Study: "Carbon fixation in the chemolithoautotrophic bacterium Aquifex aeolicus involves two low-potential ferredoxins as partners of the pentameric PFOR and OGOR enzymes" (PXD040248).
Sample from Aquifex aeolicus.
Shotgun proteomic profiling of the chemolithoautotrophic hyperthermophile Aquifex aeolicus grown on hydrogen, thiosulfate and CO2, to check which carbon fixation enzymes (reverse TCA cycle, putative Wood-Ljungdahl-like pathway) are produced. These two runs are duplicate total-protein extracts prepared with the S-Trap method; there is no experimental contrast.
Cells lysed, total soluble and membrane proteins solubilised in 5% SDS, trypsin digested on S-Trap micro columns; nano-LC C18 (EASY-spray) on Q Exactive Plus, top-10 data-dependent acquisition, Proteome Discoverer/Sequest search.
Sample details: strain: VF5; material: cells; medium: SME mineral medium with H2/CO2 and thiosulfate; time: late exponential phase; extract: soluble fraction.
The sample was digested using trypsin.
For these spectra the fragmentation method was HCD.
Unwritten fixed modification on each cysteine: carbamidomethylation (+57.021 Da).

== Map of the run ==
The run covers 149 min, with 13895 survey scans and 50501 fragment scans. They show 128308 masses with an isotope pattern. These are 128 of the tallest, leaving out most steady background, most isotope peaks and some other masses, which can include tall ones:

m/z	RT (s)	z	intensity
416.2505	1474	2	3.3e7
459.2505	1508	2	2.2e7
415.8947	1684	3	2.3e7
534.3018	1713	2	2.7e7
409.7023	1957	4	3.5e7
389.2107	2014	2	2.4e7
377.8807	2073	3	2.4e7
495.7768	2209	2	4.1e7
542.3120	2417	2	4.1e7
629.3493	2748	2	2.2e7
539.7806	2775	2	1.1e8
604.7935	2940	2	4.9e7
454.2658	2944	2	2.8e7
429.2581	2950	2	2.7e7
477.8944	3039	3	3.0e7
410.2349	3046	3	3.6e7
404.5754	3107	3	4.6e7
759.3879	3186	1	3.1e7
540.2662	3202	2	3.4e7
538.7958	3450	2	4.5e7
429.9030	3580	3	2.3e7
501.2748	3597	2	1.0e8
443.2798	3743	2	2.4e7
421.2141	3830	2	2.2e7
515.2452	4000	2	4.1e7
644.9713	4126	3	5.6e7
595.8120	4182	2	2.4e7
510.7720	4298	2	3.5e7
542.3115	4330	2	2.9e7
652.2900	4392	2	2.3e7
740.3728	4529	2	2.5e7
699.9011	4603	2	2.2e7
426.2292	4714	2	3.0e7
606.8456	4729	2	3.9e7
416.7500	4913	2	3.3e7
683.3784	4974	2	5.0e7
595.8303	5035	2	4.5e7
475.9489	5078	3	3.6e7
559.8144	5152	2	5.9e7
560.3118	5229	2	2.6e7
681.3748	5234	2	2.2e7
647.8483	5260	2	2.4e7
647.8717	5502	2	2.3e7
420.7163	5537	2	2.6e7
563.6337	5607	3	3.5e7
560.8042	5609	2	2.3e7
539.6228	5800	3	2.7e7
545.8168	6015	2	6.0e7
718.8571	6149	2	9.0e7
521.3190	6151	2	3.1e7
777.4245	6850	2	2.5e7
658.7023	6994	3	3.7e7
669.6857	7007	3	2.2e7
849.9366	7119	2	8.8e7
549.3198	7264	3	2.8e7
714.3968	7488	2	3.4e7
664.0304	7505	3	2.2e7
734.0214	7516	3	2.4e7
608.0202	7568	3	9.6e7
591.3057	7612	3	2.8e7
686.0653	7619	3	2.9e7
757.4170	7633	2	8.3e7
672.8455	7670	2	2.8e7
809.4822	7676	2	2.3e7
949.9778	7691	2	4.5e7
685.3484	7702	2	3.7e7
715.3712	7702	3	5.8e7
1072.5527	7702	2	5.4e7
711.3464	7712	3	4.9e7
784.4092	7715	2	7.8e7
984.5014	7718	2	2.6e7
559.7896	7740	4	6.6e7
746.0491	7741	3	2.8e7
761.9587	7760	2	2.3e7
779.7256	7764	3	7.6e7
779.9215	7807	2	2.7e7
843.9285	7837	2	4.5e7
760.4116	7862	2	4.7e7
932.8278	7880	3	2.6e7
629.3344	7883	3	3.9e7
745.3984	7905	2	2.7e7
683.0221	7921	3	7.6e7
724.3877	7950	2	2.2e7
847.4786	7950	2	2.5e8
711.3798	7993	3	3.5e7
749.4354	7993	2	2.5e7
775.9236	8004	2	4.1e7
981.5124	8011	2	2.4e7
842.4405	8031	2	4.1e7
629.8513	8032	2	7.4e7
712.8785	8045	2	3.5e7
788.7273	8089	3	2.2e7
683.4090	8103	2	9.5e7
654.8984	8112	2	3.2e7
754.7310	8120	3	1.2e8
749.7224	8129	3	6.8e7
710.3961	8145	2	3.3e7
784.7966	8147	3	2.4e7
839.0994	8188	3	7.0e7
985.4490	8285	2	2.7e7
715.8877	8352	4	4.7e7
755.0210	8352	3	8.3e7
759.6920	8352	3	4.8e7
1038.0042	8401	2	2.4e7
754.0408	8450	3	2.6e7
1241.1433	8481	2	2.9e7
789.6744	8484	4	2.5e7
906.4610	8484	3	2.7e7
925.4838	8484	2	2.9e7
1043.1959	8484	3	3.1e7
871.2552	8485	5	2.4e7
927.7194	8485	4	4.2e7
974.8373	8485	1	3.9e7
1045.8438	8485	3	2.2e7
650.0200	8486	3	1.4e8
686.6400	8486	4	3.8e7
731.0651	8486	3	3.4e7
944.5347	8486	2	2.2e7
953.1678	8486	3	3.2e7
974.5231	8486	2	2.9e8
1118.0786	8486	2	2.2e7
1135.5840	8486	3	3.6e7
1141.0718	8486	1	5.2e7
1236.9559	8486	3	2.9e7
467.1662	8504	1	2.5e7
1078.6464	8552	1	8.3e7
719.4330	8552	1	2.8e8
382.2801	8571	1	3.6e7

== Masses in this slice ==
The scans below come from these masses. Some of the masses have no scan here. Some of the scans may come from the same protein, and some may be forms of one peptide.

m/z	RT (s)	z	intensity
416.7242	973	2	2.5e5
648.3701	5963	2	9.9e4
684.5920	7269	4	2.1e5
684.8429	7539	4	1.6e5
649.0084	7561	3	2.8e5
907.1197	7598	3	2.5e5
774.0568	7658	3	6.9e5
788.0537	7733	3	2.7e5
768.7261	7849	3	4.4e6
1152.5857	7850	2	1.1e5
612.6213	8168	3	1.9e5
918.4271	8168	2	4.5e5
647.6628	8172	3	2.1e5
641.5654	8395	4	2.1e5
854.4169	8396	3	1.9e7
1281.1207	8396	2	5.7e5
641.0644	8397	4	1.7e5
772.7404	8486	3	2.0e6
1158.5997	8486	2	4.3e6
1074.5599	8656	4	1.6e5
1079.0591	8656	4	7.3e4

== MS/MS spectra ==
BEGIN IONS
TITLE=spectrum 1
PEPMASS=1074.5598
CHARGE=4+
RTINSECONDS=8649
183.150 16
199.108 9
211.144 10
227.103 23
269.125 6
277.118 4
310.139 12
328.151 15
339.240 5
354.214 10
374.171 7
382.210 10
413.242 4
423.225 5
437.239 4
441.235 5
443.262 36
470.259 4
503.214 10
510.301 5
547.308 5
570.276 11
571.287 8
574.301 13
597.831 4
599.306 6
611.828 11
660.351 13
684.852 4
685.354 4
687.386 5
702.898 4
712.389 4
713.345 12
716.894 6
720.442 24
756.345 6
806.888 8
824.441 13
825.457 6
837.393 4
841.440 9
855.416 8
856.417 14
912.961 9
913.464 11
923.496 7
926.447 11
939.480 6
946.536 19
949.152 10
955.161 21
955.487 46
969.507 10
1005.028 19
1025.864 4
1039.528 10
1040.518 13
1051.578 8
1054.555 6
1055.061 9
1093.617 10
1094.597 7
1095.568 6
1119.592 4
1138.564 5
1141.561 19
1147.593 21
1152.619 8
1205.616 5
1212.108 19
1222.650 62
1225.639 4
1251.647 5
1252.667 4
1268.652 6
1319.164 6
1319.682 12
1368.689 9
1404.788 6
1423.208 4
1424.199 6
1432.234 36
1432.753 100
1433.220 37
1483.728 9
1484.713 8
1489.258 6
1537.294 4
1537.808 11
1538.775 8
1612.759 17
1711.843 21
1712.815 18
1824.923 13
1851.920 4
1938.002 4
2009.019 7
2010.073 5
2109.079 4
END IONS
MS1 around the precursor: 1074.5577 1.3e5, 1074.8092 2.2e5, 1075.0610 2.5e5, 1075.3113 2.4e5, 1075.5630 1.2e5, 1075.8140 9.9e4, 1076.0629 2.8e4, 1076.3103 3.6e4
Peptide: GPNIKPLPEFEPLPETIEGEVALIVEDNITTDHIMPAGAK
Match probability: 0.99
Identified fragments: 183.150 = int. PL-CO, 199.108 = int. PE-CO, 211.144 = int. PL, 227.103 = int. PE, 269.125 = b3, 277.118 = int. EF, 310.139 = int. PET-H2O, 328.151 = int. PET, 339.240 = int. IKP, 354.214 = a4, 374.171 = int. PEF, 382.210 = b4, 413.242 = int. EVAL, 437.239 = int. PLPE, 441.235 = int. LPET, 443.262 = y5, 503.214 = int. PEFE, 510.301 = b5, 547.308 = b10^2+, 570.276 = int. PETIE, 571.287 = y11^2+, 574.301 = y6, 611.828 = b11^2+, 660.351 = b12^2+, 684.852 = y13^2+, 685.354 = y13^2+ 13C, 687.386 = y7, 716.894 = b13^2+, 720.442 = b7, 806.888 = y15^2+, 824.441 = y8, 856.417 = y16^2+, 912.961 = y17^2+, 913.464 = y17^2+ 13C, 939.480 = y9, 946.536 = b9, 955.161 = y27^3+, 955.487 = y27^3+ 13C, 969.507 = y18^2+, 1005.028 = y19^2+, 1040.518 = y10, 1054.555 = y20^2+, 1055.061 = y20^2+ 13C, 1093.617 = b10, 1138.564 = y22-H2O^2+, 1141.561 = y11, 1147.593 = y22^2+, 1205.616 = b11-NH3, 1212.108 = y23^2+, 1222.650 = b11, 1268.652 = y24^2+, 1319.164 = y25^2+, 1319.682 = b12, 1368.689 = y13, 1423.208 = y27-H2O^2+, 1432.234 = y27^2+, 1483.728 = y14, 1537.294 = y29^2+, 1537.808 = y29^2+ 13C, 1612.759 = y15, 1711.843 = y16, 1824.923 = y17, 1938.002 = y18, 2009.019 = y19

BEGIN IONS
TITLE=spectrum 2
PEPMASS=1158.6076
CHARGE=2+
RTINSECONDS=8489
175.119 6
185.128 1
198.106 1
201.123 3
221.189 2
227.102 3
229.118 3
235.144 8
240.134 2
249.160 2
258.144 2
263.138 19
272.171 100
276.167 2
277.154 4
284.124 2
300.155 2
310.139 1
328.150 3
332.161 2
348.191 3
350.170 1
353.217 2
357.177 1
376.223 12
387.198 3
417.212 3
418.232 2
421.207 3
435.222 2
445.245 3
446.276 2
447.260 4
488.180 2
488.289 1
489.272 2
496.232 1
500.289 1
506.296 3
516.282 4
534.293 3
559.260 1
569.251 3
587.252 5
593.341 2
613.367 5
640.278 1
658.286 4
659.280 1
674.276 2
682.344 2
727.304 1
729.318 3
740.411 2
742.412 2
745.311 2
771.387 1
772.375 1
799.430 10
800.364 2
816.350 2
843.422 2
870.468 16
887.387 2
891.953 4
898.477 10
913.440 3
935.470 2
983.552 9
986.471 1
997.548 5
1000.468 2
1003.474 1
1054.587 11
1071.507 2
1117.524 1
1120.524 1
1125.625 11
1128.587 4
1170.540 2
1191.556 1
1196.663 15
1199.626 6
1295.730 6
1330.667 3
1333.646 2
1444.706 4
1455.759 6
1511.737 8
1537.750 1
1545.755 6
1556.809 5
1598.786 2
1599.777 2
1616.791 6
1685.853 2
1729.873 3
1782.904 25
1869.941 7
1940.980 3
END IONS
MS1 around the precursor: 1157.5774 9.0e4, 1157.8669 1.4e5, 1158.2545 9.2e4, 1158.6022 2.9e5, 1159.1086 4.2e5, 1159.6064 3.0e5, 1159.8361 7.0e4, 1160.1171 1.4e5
Peptide: VYLASPETCVAAAIAGEIIDPR
Match probability: 0.90
Identified fragments: 175.119 = y1, 185.128 = int. LA, 201.123 = int. ID-CO, 227.102 = int. PE, 229.118 = int. ID, 235.144 = a2, 249.160 = int. YL-CO, 263.138 = b2, 272.171 = y2, 277.154 = int. YL, 300.155 = int. GEI, 310.139 = int. PET-H2O, 328.150 = int. PET, 348.191 = int. YLA, 376.223 = b3, 387.198 = y3, 435.222 = int. YLAS, 447.260 = b4, 488.180 = int. PETC, 506.296 = a5, 516.282 = b5-H2O, 534.293 = b5, 587.252 = int. PETCV, 613.367 = y5, 658.286 = int. PETCVA, 742.412 = y6, 799.430 = y7, 843.422 = y16^2+, 870.468 = y8, 891.953 = y17^2+, 935.470 = y18^2+, 983.552 = y9, 1054.587 = y10, 1120.524 = b10, 1125.625 = y11, 1196.663 = y12, 1295.730 = y13, 1333.646 = b13, 1455.759 = y14, 1556.809 = y15, 1685.853 = y16, 1782.904 = y17, 1869.941 = y18, 1940.980 = y19

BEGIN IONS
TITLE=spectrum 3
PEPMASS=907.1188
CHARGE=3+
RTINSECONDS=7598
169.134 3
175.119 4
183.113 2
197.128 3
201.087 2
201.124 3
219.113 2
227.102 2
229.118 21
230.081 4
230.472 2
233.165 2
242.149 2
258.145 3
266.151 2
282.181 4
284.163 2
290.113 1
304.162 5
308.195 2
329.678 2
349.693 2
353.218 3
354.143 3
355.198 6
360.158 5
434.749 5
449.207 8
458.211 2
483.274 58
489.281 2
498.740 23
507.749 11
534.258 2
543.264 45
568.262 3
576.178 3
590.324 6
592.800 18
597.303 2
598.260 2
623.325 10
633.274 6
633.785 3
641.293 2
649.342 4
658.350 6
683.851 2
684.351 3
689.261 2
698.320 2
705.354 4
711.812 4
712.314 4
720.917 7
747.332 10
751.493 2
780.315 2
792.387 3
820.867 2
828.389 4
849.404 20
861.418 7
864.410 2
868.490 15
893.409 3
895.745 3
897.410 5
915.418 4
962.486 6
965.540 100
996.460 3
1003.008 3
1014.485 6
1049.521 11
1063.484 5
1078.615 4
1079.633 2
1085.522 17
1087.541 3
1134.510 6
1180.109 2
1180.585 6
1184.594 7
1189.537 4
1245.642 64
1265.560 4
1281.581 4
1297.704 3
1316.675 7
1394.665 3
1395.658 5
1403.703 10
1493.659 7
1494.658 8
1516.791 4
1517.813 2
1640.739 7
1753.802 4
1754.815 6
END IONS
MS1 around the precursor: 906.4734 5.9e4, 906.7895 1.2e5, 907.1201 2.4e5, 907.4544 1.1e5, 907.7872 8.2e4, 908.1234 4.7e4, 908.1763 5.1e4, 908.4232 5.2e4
Peptide: VEMPEKFPYGDEAFIPPLPKEER isolated at M+1
Match probability: 0.99
Identified fragments: 175.119 = y1, 201.087 = int. EA, 201.124 = a2, 219.113 = int. AF, 227.102 = int. PE, 229.118 = b2, 258.145 = int. EK, 304.162 = y2, 308.195 = int. IPP, 329.678 = y5^2+, 355.198 = int. PEK, 360.158 = b3, 434.749 = y7^2+, 483.274 = y8^2+, 658.350 = y5, 711.812 = b12^2+, 712.314 = b12^2+ 13C, 747.332 = b13^2+, 820.867 = b14^2+, 861.418 = b7, 868.490 = y7, 965.540 = y8, 1003.008 = y17^2+, 1078.615 = y9, 1180.109 = y20^2+, 1493.659 = b13, 1494.658 = b13 13C, 1640.739 = b14, 1753.802 = b15, 1754.815 = b15 13C

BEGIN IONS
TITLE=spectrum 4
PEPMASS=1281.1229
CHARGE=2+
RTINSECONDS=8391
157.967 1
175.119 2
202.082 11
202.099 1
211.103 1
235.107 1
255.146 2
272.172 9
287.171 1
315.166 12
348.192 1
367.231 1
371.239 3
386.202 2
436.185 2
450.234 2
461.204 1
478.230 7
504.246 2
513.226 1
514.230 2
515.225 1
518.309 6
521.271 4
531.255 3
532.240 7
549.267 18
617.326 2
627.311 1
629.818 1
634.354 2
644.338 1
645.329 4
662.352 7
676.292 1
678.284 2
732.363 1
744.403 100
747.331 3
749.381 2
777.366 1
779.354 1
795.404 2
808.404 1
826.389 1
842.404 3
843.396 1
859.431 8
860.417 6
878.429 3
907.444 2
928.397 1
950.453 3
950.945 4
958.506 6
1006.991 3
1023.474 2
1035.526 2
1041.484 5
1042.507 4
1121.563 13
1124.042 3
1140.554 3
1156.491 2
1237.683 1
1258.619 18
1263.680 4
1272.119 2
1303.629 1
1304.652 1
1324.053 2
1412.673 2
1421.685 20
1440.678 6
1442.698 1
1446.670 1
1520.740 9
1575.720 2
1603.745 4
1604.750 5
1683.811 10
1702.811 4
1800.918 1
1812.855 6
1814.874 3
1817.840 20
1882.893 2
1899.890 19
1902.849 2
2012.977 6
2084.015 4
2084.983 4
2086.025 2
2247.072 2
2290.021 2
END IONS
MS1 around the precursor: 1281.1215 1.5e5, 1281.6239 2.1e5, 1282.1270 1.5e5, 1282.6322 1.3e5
Peptide: SNIYAISEYVYHYVDPEFVPR
Match probability: 0.99
Identified fragments: 175.119 = y1, 202.082 = b2, 235.107 = int. YA, 255.146 = y2-NH3, 272.172 = y2, 287.171 = a3, 315.166 = b3, 348.192 = int. IYA, 371.239 = y3, 450.234 = a4, 461.204 = b4-NH3, 478.230 = b4, 515.225 = int. HYVD, 518.309 = y4, 521.271 = a5, 531.255 = b5-H2O, 532.240 = b5-NH3, 549.267 = b5, 629.818 = y10^2+, 634.354 = a6, 644.338 = b6-H2O, 645.329 = b6-NH3, 662.352 = b6, 732.363 = b7-NH3, 744.403 = y6, 749.381 = b7, 843.396 = b14-NH3^2+, 859.431 = y7, 860.417 = b8-H2O, 878.429 = b8, 950.453 = y15^2+, 958.506 = y8, 1006.991 = y16^2+, 1023.474 = b9-H2O, 1041.484 = b9, 1042.507 = y17^2+, 1121.563 = y9, 1124.042 = y18^2+, 1140.554 = b10, 1258.619 = y10, 1272.119 = prec-H2O^2+, 1303.629 = b11, 1421.685 = y11, 1440.678 = b12, 1520.740 = y12, 1603.745 = b13, 1604.750 = b13 13C, 1683.811 = y13, 1702.811 = b14, 1812.855 = y14, 1817.840 = b15, 1899.890 = y15, 2012.977 = y16, 2084.015 = y17, 2247.072 = y18

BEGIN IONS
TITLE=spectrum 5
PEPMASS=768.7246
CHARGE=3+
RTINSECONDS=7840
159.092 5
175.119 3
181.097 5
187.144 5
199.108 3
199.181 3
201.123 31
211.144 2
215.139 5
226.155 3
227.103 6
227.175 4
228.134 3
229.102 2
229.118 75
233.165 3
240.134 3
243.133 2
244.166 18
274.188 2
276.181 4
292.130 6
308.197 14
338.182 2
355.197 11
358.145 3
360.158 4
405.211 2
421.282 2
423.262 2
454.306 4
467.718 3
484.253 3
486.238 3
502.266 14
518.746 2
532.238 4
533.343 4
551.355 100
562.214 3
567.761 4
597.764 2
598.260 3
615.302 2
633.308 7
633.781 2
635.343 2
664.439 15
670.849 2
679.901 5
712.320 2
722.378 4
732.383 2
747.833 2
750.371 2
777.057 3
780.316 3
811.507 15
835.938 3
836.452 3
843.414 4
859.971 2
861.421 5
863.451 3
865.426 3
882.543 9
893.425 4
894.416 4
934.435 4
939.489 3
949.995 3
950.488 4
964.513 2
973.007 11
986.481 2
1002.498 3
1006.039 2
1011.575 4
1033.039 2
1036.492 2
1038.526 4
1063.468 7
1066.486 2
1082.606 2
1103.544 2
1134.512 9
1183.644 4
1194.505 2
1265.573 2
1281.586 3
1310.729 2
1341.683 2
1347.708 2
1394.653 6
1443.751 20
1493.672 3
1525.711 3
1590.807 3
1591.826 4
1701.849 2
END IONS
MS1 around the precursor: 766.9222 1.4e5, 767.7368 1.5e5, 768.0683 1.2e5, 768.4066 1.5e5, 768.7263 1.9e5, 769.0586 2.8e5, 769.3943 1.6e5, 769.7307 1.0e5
Peptide: VEMPEKFPYGDEAFIPPLPK
Match probability: 0.99
Identified fragments: 199.108 = int. PE-CO, 201.123 = a2, 211.144 = int. IP, 226.155 = y2-H2O, 227.103 = int. PE, 229.102 = int. MP, 229.118 = b2, 244.166 = y2, 276.181 = y5^2+, 308.197 = int. IPP, 355.197 = int. PEK, 358.145 = int. EMP, 360.158 = b3, 405.211 = int. EKF, 421.282 = int. IPPL, 454.306 = y4, 486.238 = int. MPEK, 502.266 = int. PEKF, 551.355 = y5, 562.214 = int. PYGDE, 664.439 = y6, 722.378 = y13^2+, 811.507 = y7, 843.414 = b7-H2O, 859.971 = y15^2+, 861.421 = b7, 882.543 = y8, 973.007 = y17^2+, 1011.575 = y9, 1038.526 = y18^2+, 1183.644 = y11, 1443.751 = y13, 1493.672 = b13, 1590.807 = y14

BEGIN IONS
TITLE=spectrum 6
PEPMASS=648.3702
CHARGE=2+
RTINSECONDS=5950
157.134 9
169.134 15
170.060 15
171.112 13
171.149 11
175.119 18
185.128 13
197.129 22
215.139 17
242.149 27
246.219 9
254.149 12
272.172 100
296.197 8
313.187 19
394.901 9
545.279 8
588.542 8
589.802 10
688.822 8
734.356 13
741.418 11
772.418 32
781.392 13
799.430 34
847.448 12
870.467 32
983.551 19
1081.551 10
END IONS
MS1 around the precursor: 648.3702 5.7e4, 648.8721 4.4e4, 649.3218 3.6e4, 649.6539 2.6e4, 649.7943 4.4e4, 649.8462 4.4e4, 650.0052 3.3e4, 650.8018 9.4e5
Compared with scan 2, this peptide measures about 1020.47 Da lighter. Shared peaks include that scan's y1, y2, y7, y8 and y9.
Peptide: VAAAIAGEIIDPR
Match probability: 0.99
Identified fragments: 157.134 = int. AI-CO, 171.112 = b2, 175.119 = y1, 185.128 = int. AI, 242.149 = b3, 272.172 = y2, 313.187 = b4, 799.430 = y7, 870.467 = y8, 983.551 = y9

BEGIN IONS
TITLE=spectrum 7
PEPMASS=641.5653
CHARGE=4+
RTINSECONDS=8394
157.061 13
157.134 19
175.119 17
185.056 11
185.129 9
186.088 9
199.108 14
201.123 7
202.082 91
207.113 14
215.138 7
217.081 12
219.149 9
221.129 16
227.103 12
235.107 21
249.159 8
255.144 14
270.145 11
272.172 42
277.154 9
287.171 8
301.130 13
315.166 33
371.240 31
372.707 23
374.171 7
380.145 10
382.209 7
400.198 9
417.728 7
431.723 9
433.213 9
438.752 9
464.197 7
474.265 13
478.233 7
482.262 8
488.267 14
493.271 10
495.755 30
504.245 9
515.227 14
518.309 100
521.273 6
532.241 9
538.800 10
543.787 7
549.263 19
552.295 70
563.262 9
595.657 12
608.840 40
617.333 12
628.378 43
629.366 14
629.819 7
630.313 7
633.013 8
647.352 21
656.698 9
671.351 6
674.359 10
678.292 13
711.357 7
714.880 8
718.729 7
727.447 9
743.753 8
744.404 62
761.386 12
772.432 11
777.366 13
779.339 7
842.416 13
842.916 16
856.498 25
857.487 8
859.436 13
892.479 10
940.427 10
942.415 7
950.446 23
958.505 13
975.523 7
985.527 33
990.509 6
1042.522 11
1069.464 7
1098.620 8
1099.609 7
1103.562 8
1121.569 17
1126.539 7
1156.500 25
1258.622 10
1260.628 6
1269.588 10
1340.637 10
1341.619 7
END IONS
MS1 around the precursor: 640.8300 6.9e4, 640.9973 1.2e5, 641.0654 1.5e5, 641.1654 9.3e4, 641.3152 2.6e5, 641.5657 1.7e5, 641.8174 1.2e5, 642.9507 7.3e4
Peptide: SNIYAISEYVYHYVDPEFVPR isolated at M+2
Match probability: 0.99
Identified fragments: 157.134 = int. AI-CO, 175.119 = y1, 185.056 = b2-NH3, 185.129 = int. AI, 199.108 = int. PE-CO, 201.123 = int. IS, 202.082 = b2, 207.113 = int. YA-CO, 217.081 = int. SE, 227.103 = int. PE, 235.107 = int. YA, 249.159 = int. IY-CO, 255.144 = y2-NH3, 272.172 = y2, 277.154 = int. IY, 287.171 = a3, 301.130 = int. YH, 315.166 = b3, 371.240 = y3, 372.707 = y6^2+, 374.171 = int. PEF, 380.145 = int. SEY, 400.198 = int. VYH, 464.197 = int. YHY, 478.233 = b4, 515.227 = int. HYVD, 518.309 = y4, 521.273 = a5, 532.241 = b5-NH3, 549.263 = b5, 563.262 = int. YVYH, 629.819 = y10^2+, 647.352 = y5, 711.357 = y11^2+, 744.404 = y6, 842.416 = y13^2+, 842.916 = b14-H2O^2+, 859.436 = y7, 950.446 = y15^2+, 958.505 = y8, 1042.522 = y17^2+, 1103.562 = y9-H2O, 1121.569 = y9, 1258.622 = y10

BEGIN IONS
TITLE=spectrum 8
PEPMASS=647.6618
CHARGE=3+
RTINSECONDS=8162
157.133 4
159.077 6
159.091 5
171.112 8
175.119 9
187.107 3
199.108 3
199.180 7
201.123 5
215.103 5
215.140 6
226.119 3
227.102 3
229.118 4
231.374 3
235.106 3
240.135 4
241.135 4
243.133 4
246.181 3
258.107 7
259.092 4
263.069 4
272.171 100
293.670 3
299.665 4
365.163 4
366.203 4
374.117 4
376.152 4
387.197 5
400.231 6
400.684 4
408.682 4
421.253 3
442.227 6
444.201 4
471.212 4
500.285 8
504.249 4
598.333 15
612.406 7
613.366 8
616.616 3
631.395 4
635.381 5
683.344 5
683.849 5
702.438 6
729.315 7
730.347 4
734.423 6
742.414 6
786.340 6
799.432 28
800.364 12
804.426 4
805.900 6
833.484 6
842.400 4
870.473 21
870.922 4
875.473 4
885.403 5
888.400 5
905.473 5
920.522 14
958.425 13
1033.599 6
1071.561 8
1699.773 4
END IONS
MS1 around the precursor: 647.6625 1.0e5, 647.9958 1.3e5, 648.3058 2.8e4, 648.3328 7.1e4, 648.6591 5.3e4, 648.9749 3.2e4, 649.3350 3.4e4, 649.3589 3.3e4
Against scan 2, this peptide measures about 375.24 Da lighter. Recurring here: scan 2's y1, y2, y3, y5, y6, y7 and y8. Moved by the same mass: scan 2's b13 to 958.425 (b10 here).
Peptide: ASPETCVAAAIAGEIIDPR
Match probability: 0.99
Identified fragments: 159.077 = b2, 175.119 = y1, 258.107 = int. AGE, 272.171 = y2, 387.197 = y3, 500.285 = y4, 613.366 = y5, 742.414 = y6, 799.432 = y7, 870.473 = y8, 958.425 = b10

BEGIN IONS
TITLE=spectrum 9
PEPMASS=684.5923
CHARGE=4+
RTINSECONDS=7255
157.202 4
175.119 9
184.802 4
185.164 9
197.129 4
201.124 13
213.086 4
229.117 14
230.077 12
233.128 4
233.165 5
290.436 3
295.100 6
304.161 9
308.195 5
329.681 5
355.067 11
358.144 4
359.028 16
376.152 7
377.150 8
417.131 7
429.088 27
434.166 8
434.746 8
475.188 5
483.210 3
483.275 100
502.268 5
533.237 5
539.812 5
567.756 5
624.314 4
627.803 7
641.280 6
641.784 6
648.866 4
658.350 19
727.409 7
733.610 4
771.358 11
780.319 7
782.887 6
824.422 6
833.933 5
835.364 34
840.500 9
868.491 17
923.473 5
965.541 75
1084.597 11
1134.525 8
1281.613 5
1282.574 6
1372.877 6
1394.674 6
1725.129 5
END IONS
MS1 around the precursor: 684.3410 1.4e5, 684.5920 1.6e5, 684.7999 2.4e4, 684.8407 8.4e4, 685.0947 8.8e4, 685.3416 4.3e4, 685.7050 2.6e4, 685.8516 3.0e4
Peptide: VEM[+15.9949]PEKFPYGDEAFIPPLPKEER isolated at M+1
Match probability: 0.90
Identified fragments: 175.119 = y1, 201.124 = a2, 229.117 = b2, 304.161 = y2, 308.195 = int. IPP, 329.681 = y5^2+, 358.144 = b3-H2O, 376.152 = b3, 434.746 = y7^2+, 483.275 = y8^2+, 502.268 = int. PEKF, 539.812 = y9^2+, 648.866 = y11^2+, 658.350 = y5, 868.491 = y7, 965.541 = y8

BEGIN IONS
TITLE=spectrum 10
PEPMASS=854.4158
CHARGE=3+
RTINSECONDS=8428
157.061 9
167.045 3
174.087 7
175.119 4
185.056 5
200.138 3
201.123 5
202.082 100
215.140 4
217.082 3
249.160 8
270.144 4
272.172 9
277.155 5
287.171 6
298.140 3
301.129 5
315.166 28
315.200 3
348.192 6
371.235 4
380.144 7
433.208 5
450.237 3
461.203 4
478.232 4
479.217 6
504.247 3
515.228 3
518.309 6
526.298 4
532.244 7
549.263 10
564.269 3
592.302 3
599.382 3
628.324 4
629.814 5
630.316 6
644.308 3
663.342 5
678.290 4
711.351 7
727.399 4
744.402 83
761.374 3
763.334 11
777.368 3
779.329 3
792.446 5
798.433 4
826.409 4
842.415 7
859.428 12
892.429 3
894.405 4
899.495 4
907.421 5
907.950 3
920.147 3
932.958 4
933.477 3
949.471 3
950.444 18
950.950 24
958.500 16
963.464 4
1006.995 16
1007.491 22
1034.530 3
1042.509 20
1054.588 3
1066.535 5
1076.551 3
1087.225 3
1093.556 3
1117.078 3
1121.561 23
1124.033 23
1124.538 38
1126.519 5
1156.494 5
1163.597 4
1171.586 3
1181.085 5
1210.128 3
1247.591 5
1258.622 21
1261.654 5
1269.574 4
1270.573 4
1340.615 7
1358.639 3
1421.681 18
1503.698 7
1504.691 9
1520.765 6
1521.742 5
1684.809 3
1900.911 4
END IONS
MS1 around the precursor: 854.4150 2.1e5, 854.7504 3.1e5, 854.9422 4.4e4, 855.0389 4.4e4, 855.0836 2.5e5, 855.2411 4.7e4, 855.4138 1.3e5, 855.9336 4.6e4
Same neutral mass as scan 4, in a different charge state. Shared peaks include scan 4's y10, y10^2+, y11, y12, y15^2+, y16^2+, y17^2+ and y18^2+.
Peptide: SNIYAISEYVYHYVDPEFVPR
Match probability: 0.99
Identified fragments: 174.087 = a2, 175.119 = y1, 185.056 = b2-NH3, 201.123 = int. IS, 202.082 = b2, 217.082 = int. SE, 249.160 = int. IY-CO, 272.172 = y2, 277.155 = int. IY, 287.171 = a3, 298.140 = b3-NH3, 301.129 = int. YH, 315.166 = b3, 348.192 = int. IYA, 371.235 = y3, 380.144 = int. SEY, 450.237 = a4, 461.203 = b4-NH3, 478.232 = b4, 479.217 = int. SEYV, 515.228 = int. HYVD, 518.309 = y4, 532.244 = b5-NH3, 549.263 = b5, 629.814 = y10^2+, 630.316 = y5-NH3, 711.351 = y11^2+, 744.402 = y6, 842.415 = y13^2+, 859.428 = y7, 950.444 = y15^2+, 950.950 = y15^2+ 13C, 958.500 = y8, 1006.995 = y16^2+, 1007.491 = y16^2+ 13C, 1042.509 = y17^2+, 1121.561 = y9, 1124.033 = y18^2+, 1124.538 = y18^2+ 13C, 1171.586 = y19-H2O^2+, 1258.622 = y10, 1421.681 = y11, 1520.765 = y12, 1684.809 = b14-H2O

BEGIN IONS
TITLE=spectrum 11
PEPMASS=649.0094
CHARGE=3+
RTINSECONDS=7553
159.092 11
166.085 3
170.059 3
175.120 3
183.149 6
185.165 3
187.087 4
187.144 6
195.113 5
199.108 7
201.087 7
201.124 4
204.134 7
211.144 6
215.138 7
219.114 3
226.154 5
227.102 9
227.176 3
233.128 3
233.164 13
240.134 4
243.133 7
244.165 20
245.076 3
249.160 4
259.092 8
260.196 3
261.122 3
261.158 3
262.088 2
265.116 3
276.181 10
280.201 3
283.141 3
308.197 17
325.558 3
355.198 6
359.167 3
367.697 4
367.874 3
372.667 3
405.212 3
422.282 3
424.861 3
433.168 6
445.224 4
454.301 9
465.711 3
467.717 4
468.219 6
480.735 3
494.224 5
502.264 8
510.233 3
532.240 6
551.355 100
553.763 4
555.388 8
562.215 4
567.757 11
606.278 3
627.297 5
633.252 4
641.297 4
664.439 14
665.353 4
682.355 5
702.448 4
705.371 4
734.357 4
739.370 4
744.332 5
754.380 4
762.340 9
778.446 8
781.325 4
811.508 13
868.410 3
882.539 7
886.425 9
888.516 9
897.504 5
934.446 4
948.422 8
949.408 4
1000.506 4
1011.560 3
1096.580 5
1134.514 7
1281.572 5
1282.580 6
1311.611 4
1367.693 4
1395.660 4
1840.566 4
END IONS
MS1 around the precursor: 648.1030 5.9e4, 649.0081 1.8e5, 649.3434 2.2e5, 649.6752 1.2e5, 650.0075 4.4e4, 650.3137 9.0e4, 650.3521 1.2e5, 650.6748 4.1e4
Relative to scan 5, this peptide measures about 359.15 Da lighter. Shared peaks include that scan's y2, y4, y5, y5^2+, y6, y7 and y8. Shifted by that mass: that scan's b7 to 502.264 (b4 here), b13 to 1134.514 (b10 here).
Peptide: PEKFPYGDEAFIPPLPK
Match probability: 0.99
Identified fragments: 199.108 = a2, 226.154 = y2-H2O, 227.102 = b2, 244.165 = y2, 276.181 = y5^2+, 308.197 = int. IPP, 355.198 = b3, 405.212 = int. EKF, 433.168 = int. PYGD, 454.301 = y4, 467.717 = b8^2+, 502.264 = b4, 532.240 = b9^2+, 551.355 = y5, 562.215 = int. PYGDE, 567.757 = b10^2+, 633.252 = int. PYGDEA, 641.297 = b11^2+, 664.439 = y6, 811.508 = y7, 882.539 = y8, 1134.514 = b10, 1281.572 = b11, 1282.580 = b11 13C

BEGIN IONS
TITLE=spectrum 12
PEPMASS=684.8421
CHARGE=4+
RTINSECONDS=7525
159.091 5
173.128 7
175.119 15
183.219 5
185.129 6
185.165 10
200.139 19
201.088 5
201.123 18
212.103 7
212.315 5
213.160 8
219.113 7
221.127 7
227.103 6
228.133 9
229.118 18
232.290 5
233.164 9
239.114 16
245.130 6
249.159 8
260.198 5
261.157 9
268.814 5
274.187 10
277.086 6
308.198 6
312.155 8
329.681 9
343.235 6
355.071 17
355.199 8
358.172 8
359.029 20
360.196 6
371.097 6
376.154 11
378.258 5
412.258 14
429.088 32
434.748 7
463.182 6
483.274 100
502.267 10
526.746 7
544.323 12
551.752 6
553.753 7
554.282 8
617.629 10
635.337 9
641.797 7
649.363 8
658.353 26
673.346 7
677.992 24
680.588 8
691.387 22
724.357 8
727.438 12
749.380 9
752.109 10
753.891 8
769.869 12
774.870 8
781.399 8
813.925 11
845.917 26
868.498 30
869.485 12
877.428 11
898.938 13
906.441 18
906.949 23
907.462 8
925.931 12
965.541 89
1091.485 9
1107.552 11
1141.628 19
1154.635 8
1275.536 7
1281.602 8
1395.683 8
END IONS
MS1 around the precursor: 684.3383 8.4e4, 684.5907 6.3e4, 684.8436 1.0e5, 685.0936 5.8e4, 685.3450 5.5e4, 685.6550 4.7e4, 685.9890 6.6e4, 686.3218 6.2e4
Peptide: VEM[+15.9949]PEKFPYGDEAFIPPLPKEER isolated at M+2
Match probability: 0.90
Identified fragments: 175.119 = y1, 201.123 = a2, 229.118 = b2, 308.198 = int. IPP, 312.155 = b3-CH4SO, 329.681 = y5^2+, 355.199 = int. PEK, 376.154 = b3, 434.748 = y7^2+, 463.182 = int. DEAF, 483.274 = y8^2+, 502.267 = int. PEKF, 658.353 = y5, 965.541 = y8

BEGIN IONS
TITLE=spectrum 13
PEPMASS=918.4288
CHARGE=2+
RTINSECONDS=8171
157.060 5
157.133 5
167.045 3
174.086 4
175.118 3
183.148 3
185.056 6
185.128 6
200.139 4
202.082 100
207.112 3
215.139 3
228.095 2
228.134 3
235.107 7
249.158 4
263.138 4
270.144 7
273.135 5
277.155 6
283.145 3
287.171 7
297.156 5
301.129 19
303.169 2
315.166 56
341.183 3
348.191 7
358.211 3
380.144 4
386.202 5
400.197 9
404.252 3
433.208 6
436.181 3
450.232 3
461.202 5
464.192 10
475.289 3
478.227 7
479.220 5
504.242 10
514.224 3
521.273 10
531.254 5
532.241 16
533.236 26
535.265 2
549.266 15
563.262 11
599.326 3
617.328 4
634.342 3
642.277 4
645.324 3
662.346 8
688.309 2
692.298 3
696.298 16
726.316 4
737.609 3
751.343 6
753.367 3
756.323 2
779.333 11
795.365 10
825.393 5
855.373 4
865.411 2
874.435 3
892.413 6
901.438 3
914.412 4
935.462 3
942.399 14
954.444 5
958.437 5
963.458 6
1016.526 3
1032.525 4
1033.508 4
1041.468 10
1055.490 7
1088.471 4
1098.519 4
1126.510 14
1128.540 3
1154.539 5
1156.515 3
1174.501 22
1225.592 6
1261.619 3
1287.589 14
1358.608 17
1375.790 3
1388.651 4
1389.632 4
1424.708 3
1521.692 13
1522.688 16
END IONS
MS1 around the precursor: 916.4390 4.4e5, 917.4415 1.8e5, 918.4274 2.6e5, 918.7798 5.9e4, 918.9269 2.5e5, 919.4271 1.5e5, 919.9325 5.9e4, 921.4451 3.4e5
Relative to scan 10, the neutral mass is about 725.38 Da lighter. Shared peaks include that scan's b2, b3, b4 and b5. Shifted by that mass: that scan's y10 to 533.236 (y4 here), y11 to 696.298 (y5 here), y12 to 795.365 (y6 here).
Peptide: SNIYAISEYVYHYVD
Match probability: 0.99
Identified fragments: 157.133 = int. AI-CO, 174.086 = a2, 185.056 = b2-NH3, 185.128 = int. AI, 200.139 = int. NI-CO, 202.082 = b2, 207.112 = int. YA-CO, 228.134 = int. NI, 235.107 = int. YA, 249.158 = int. IY-CO, 263.138 = int. YV, 273.135 = int. YH-CO, 277.155 = int. IY, 287.171 = a3, 297.156 = b3-H2O, 301.129 = int. YH, 315.166 = b3, 348.191 = int. IYA, 380.144 = int. SEY, 400.197 = int. VYH, 450.232 = a4, 461.202 = b4-NH3, 464.192 = int. YHY, 478.227 = b4, 521.273 = a5, 531.254 = b5-H2O, 532.241 = b5-NH3, 533.236 = y4, 549.266 = b5, 563.262 = int. YVYH, 645.324 = b6-NH3, 662.346 = b6, 696.298 = y5, 795.365 = y6, 958.437 = y7, 1174.501 = y9, 1287.589 = y10, 1358.608 = y11, 1521.692 = y12, 1522.688 = y12 13C

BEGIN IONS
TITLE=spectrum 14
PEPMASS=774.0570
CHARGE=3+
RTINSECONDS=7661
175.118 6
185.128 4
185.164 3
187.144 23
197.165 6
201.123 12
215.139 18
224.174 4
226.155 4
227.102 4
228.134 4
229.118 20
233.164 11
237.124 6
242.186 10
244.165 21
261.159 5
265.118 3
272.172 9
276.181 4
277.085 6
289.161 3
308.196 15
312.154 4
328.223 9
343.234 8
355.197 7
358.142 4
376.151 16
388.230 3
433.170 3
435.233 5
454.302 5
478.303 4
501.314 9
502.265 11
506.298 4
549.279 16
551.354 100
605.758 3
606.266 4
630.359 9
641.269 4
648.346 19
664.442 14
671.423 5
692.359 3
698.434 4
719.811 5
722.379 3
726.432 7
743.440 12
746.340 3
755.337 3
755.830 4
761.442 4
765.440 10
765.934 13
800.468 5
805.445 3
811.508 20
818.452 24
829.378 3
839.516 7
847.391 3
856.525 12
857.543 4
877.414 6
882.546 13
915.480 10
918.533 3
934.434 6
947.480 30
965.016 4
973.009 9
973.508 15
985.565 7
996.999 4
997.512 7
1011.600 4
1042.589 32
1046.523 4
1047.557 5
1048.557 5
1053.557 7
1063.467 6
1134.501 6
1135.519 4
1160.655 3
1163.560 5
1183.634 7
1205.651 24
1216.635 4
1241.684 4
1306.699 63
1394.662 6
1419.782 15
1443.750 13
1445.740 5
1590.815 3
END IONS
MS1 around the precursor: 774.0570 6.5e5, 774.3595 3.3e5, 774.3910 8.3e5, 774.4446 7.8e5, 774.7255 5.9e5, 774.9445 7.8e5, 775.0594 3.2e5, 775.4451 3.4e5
Against scan 5, the neutral mass is about 16.00 Da heavier. Recurring here: that scan's y6, y7, y8, y11, y13, y13^2+, y14 and y17^2+. Shifted by that mass, divided by the ion's charge: that scan's b3 to 376.151, b7 to 877.414, y18^2+ to 1046.523.
Peptide: VEM[+15.9949]PEKFPYGDEAFIPPLPK
Match probability: 0.99
Identified fragments: 201.123 = a2, 226.155 = y2-H2O, 229.118 = b2, 244.165 = y2, 276.181 = y5^2+, 308.196 = int. IPP, 312.154 = b3-CH4SO, 355.197 = int. PEK, 358.142 = b3-H2O, 376.151 = b3, 433.170 = int. PYGD, 454.302 = y4, 502.265 = int. PEKF, 506.298 = y9^2+, 551.354 = y5, 664.442 = y6, 719.811 = b12^2+, 722.379 = y13^2+, 755.337 = b13^2+, 811.508 = y7, 877.414 = b7, 882.546 = y8, 915.480 = y16-H2O^2+, 973.009 = y17^2+, 973.508 = y17^2+ 13C, 1046.523 = y18^2+, 1183.634 = y11, 1443.750 = y13, 1590.815 = y14

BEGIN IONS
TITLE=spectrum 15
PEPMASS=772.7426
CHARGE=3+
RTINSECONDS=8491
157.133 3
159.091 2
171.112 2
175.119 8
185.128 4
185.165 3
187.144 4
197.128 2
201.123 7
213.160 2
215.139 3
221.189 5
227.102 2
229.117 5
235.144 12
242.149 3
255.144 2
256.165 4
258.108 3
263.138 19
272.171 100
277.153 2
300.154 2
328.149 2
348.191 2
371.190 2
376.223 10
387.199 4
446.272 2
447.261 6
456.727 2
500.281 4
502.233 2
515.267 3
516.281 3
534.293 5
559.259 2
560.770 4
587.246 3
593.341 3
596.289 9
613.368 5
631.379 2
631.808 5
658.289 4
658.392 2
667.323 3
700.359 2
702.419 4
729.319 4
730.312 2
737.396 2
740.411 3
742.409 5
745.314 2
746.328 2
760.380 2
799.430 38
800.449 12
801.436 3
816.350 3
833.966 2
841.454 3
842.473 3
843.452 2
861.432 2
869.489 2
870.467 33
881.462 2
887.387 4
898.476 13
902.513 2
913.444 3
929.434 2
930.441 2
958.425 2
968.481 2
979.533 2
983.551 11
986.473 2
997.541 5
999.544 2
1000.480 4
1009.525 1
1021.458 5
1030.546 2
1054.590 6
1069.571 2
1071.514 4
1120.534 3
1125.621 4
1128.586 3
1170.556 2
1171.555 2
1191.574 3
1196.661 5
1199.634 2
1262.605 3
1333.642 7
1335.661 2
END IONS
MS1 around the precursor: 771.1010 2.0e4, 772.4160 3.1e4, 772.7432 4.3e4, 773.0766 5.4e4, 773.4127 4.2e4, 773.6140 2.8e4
The same neutral mass as scan 2, in a different charge state and at about the same time. Recurring here: scan 2's y5, y6, y7, y8, y9, y10, y11 and y12.
Peptide: VYLASPETCVAAAIAGEIIDPR
Match probability: 0.90
Identified fragments: 157.133 = int. LA-CO, 171.112 = int. VA, 175.119 = y1, 185.128 = int. LA, 201.123 = int. ID-CO, 227.102 = int. PE, 229.117 = int. ID, 235.144 = a2, 242.149 = int. VAA, 255.144 = y2-NH3, 256.165 = int. AAI, 258.108 = int. AGE, 263.138 = b2, 272.171 = y2, 277.153 = int. YL, 300.154 = int. GEI, 328.149 = int. PET, 348.191 = int. YLA, 371.190 = int. IAGE, 376.223 = b3, 387.199 = y3, 447.261 = b4, 500.281 = y4, 516.281 = b5-H2O, 534.293 = b5, 587.246 = int. PETCV, 613.368 = y5, 658.289 = int. PETCVA, 742.409 = y6, 760.380 = b7, 799.430 = y7, 861.432 = b8, 870.467 = y8, 983.551 = y9, 1021.458 = b9, 1054.590 = y10, 1120.534 = b10, 1125.621 = y11, 1191.574 = b11, 1196.661 = y12, 1262.605 = b12, 1333.642 = b13

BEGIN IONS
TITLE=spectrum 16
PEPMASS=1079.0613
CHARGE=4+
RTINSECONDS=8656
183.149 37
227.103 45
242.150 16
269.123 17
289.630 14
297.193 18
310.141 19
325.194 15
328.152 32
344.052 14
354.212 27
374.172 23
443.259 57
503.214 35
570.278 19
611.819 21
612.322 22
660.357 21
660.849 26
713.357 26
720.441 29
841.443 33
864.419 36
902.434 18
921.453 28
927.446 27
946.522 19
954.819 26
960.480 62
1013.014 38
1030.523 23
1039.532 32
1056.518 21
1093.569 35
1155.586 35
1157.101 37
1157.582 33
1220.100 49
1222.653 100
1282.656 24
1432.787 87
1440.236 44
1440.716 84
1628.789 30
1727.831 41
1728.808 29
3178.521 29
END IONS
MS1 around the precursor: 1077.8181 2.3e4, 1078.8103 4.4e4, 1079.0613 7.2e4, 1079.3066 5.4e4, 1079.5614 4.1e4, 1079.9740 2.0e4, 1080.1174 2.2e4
Peptide: GPNIKPLPEFEPLPETIEGEVALIVEDNITTDHIM[+15.9949]PAGAK isolated at M+2
Match probability: 0.90
Identified fragments: 227.103 = int. PE, 269.123 = b3, 310.141 = int. PET-H2O, 328.152 = int. PET, 374.172 = int. PEF, 443.259 = y5, 503.214 = int. PEFE, 570.278 = y11-H2O^2+, 611.819 = b11^2+, 612.322 = b11^2+ 13C, 660.357 = b12^2+, 720.441 = b7, 864.419 = y16^2+, 946.522 = b9, 960.480 = y27^3+, 1013.014 = y19^2+, 1030.523 = y29^3+, 1056.518 = y10, 1093.569 = y11-CH4SO, 1155.586 = y22^2+, 1157.582 = y11, 1220.100 = y23^2+, 1222.653 = b11, 1432.787 = b13, 1440.236 = y27^2+, 1628.789 = y15, 1727.831 = y16

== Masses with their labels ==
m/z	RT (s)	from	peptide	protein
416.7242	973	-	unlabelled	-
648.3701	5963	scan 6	VAAAIAGEIIDPR	aco
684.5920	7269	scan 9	VEM[+15.9949]PEKFPYGDEAFIPPLPKEER isolated at M+1	aco
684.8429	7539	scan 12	VEM[+15.9949]PEKFPYGDEAFIPPLPKEER isolated at M+2	aco
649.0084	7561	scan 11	PEKFPYGDEAFIPPLPK	aco
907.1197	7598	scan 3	VEMPEKFPYGDEAFIPPLPKEER isolated at M+1	aco
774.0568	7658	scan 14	VEM[+15.9949]PEKFPYGDEAFIPPLPK	aco
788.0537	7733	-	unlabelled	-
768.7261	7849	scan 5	VEMPEKFPYGDEAFIPPLPK	aco
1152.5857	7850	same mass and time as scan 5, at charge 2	VEMPEKFPYGDEAFIPPLPK	aco
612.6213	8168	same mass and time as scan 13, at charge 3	SNIYAISEYVYHYVD	aco
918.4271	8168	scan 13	SNIYAISEYVYHYVD	aco
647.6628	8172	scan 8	ASPETCVAAAIAGEIIDPR	aco
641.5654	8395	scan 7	SNIYAISEYVYHYVDPEFVPR isolated at M+2	aco
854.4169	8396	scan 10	SNIYAISEYVYHYVDPEFVPR	aco
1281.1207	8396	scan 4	SNIYAISEYVYHYVDPEFVPR	aco
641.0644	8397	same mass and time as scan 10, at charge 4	SNIYAISEYVYHYVDPEFVPR	aco
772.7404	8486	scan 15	VYLASPETCVAAAIAGEIIDPR	aco
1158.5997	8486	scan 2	VYLASPETCVAAAIAGEIIDPR	aco
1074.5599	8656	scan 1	GPNIKPLPEFEPLPETIEGEVALIVEDNITTDHIMPAGAK	aco
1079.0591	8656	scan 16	GPNIKPLPEFEPLPETIEGEVALIVEDNITTDHIM[+15.9949]PAGAK isolated at M+2	aco

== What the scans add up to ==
- Scans 1, 2, 3, 4, 5, 6, 7, 8, 9, 10, 11, 12, 13, 14, 15 and 16: 9 peptides of Aconitate hydratase A (aco, O67656). These scans cover residues 393-414, 427-449, 457-496 and 502-522 of its 659 residues.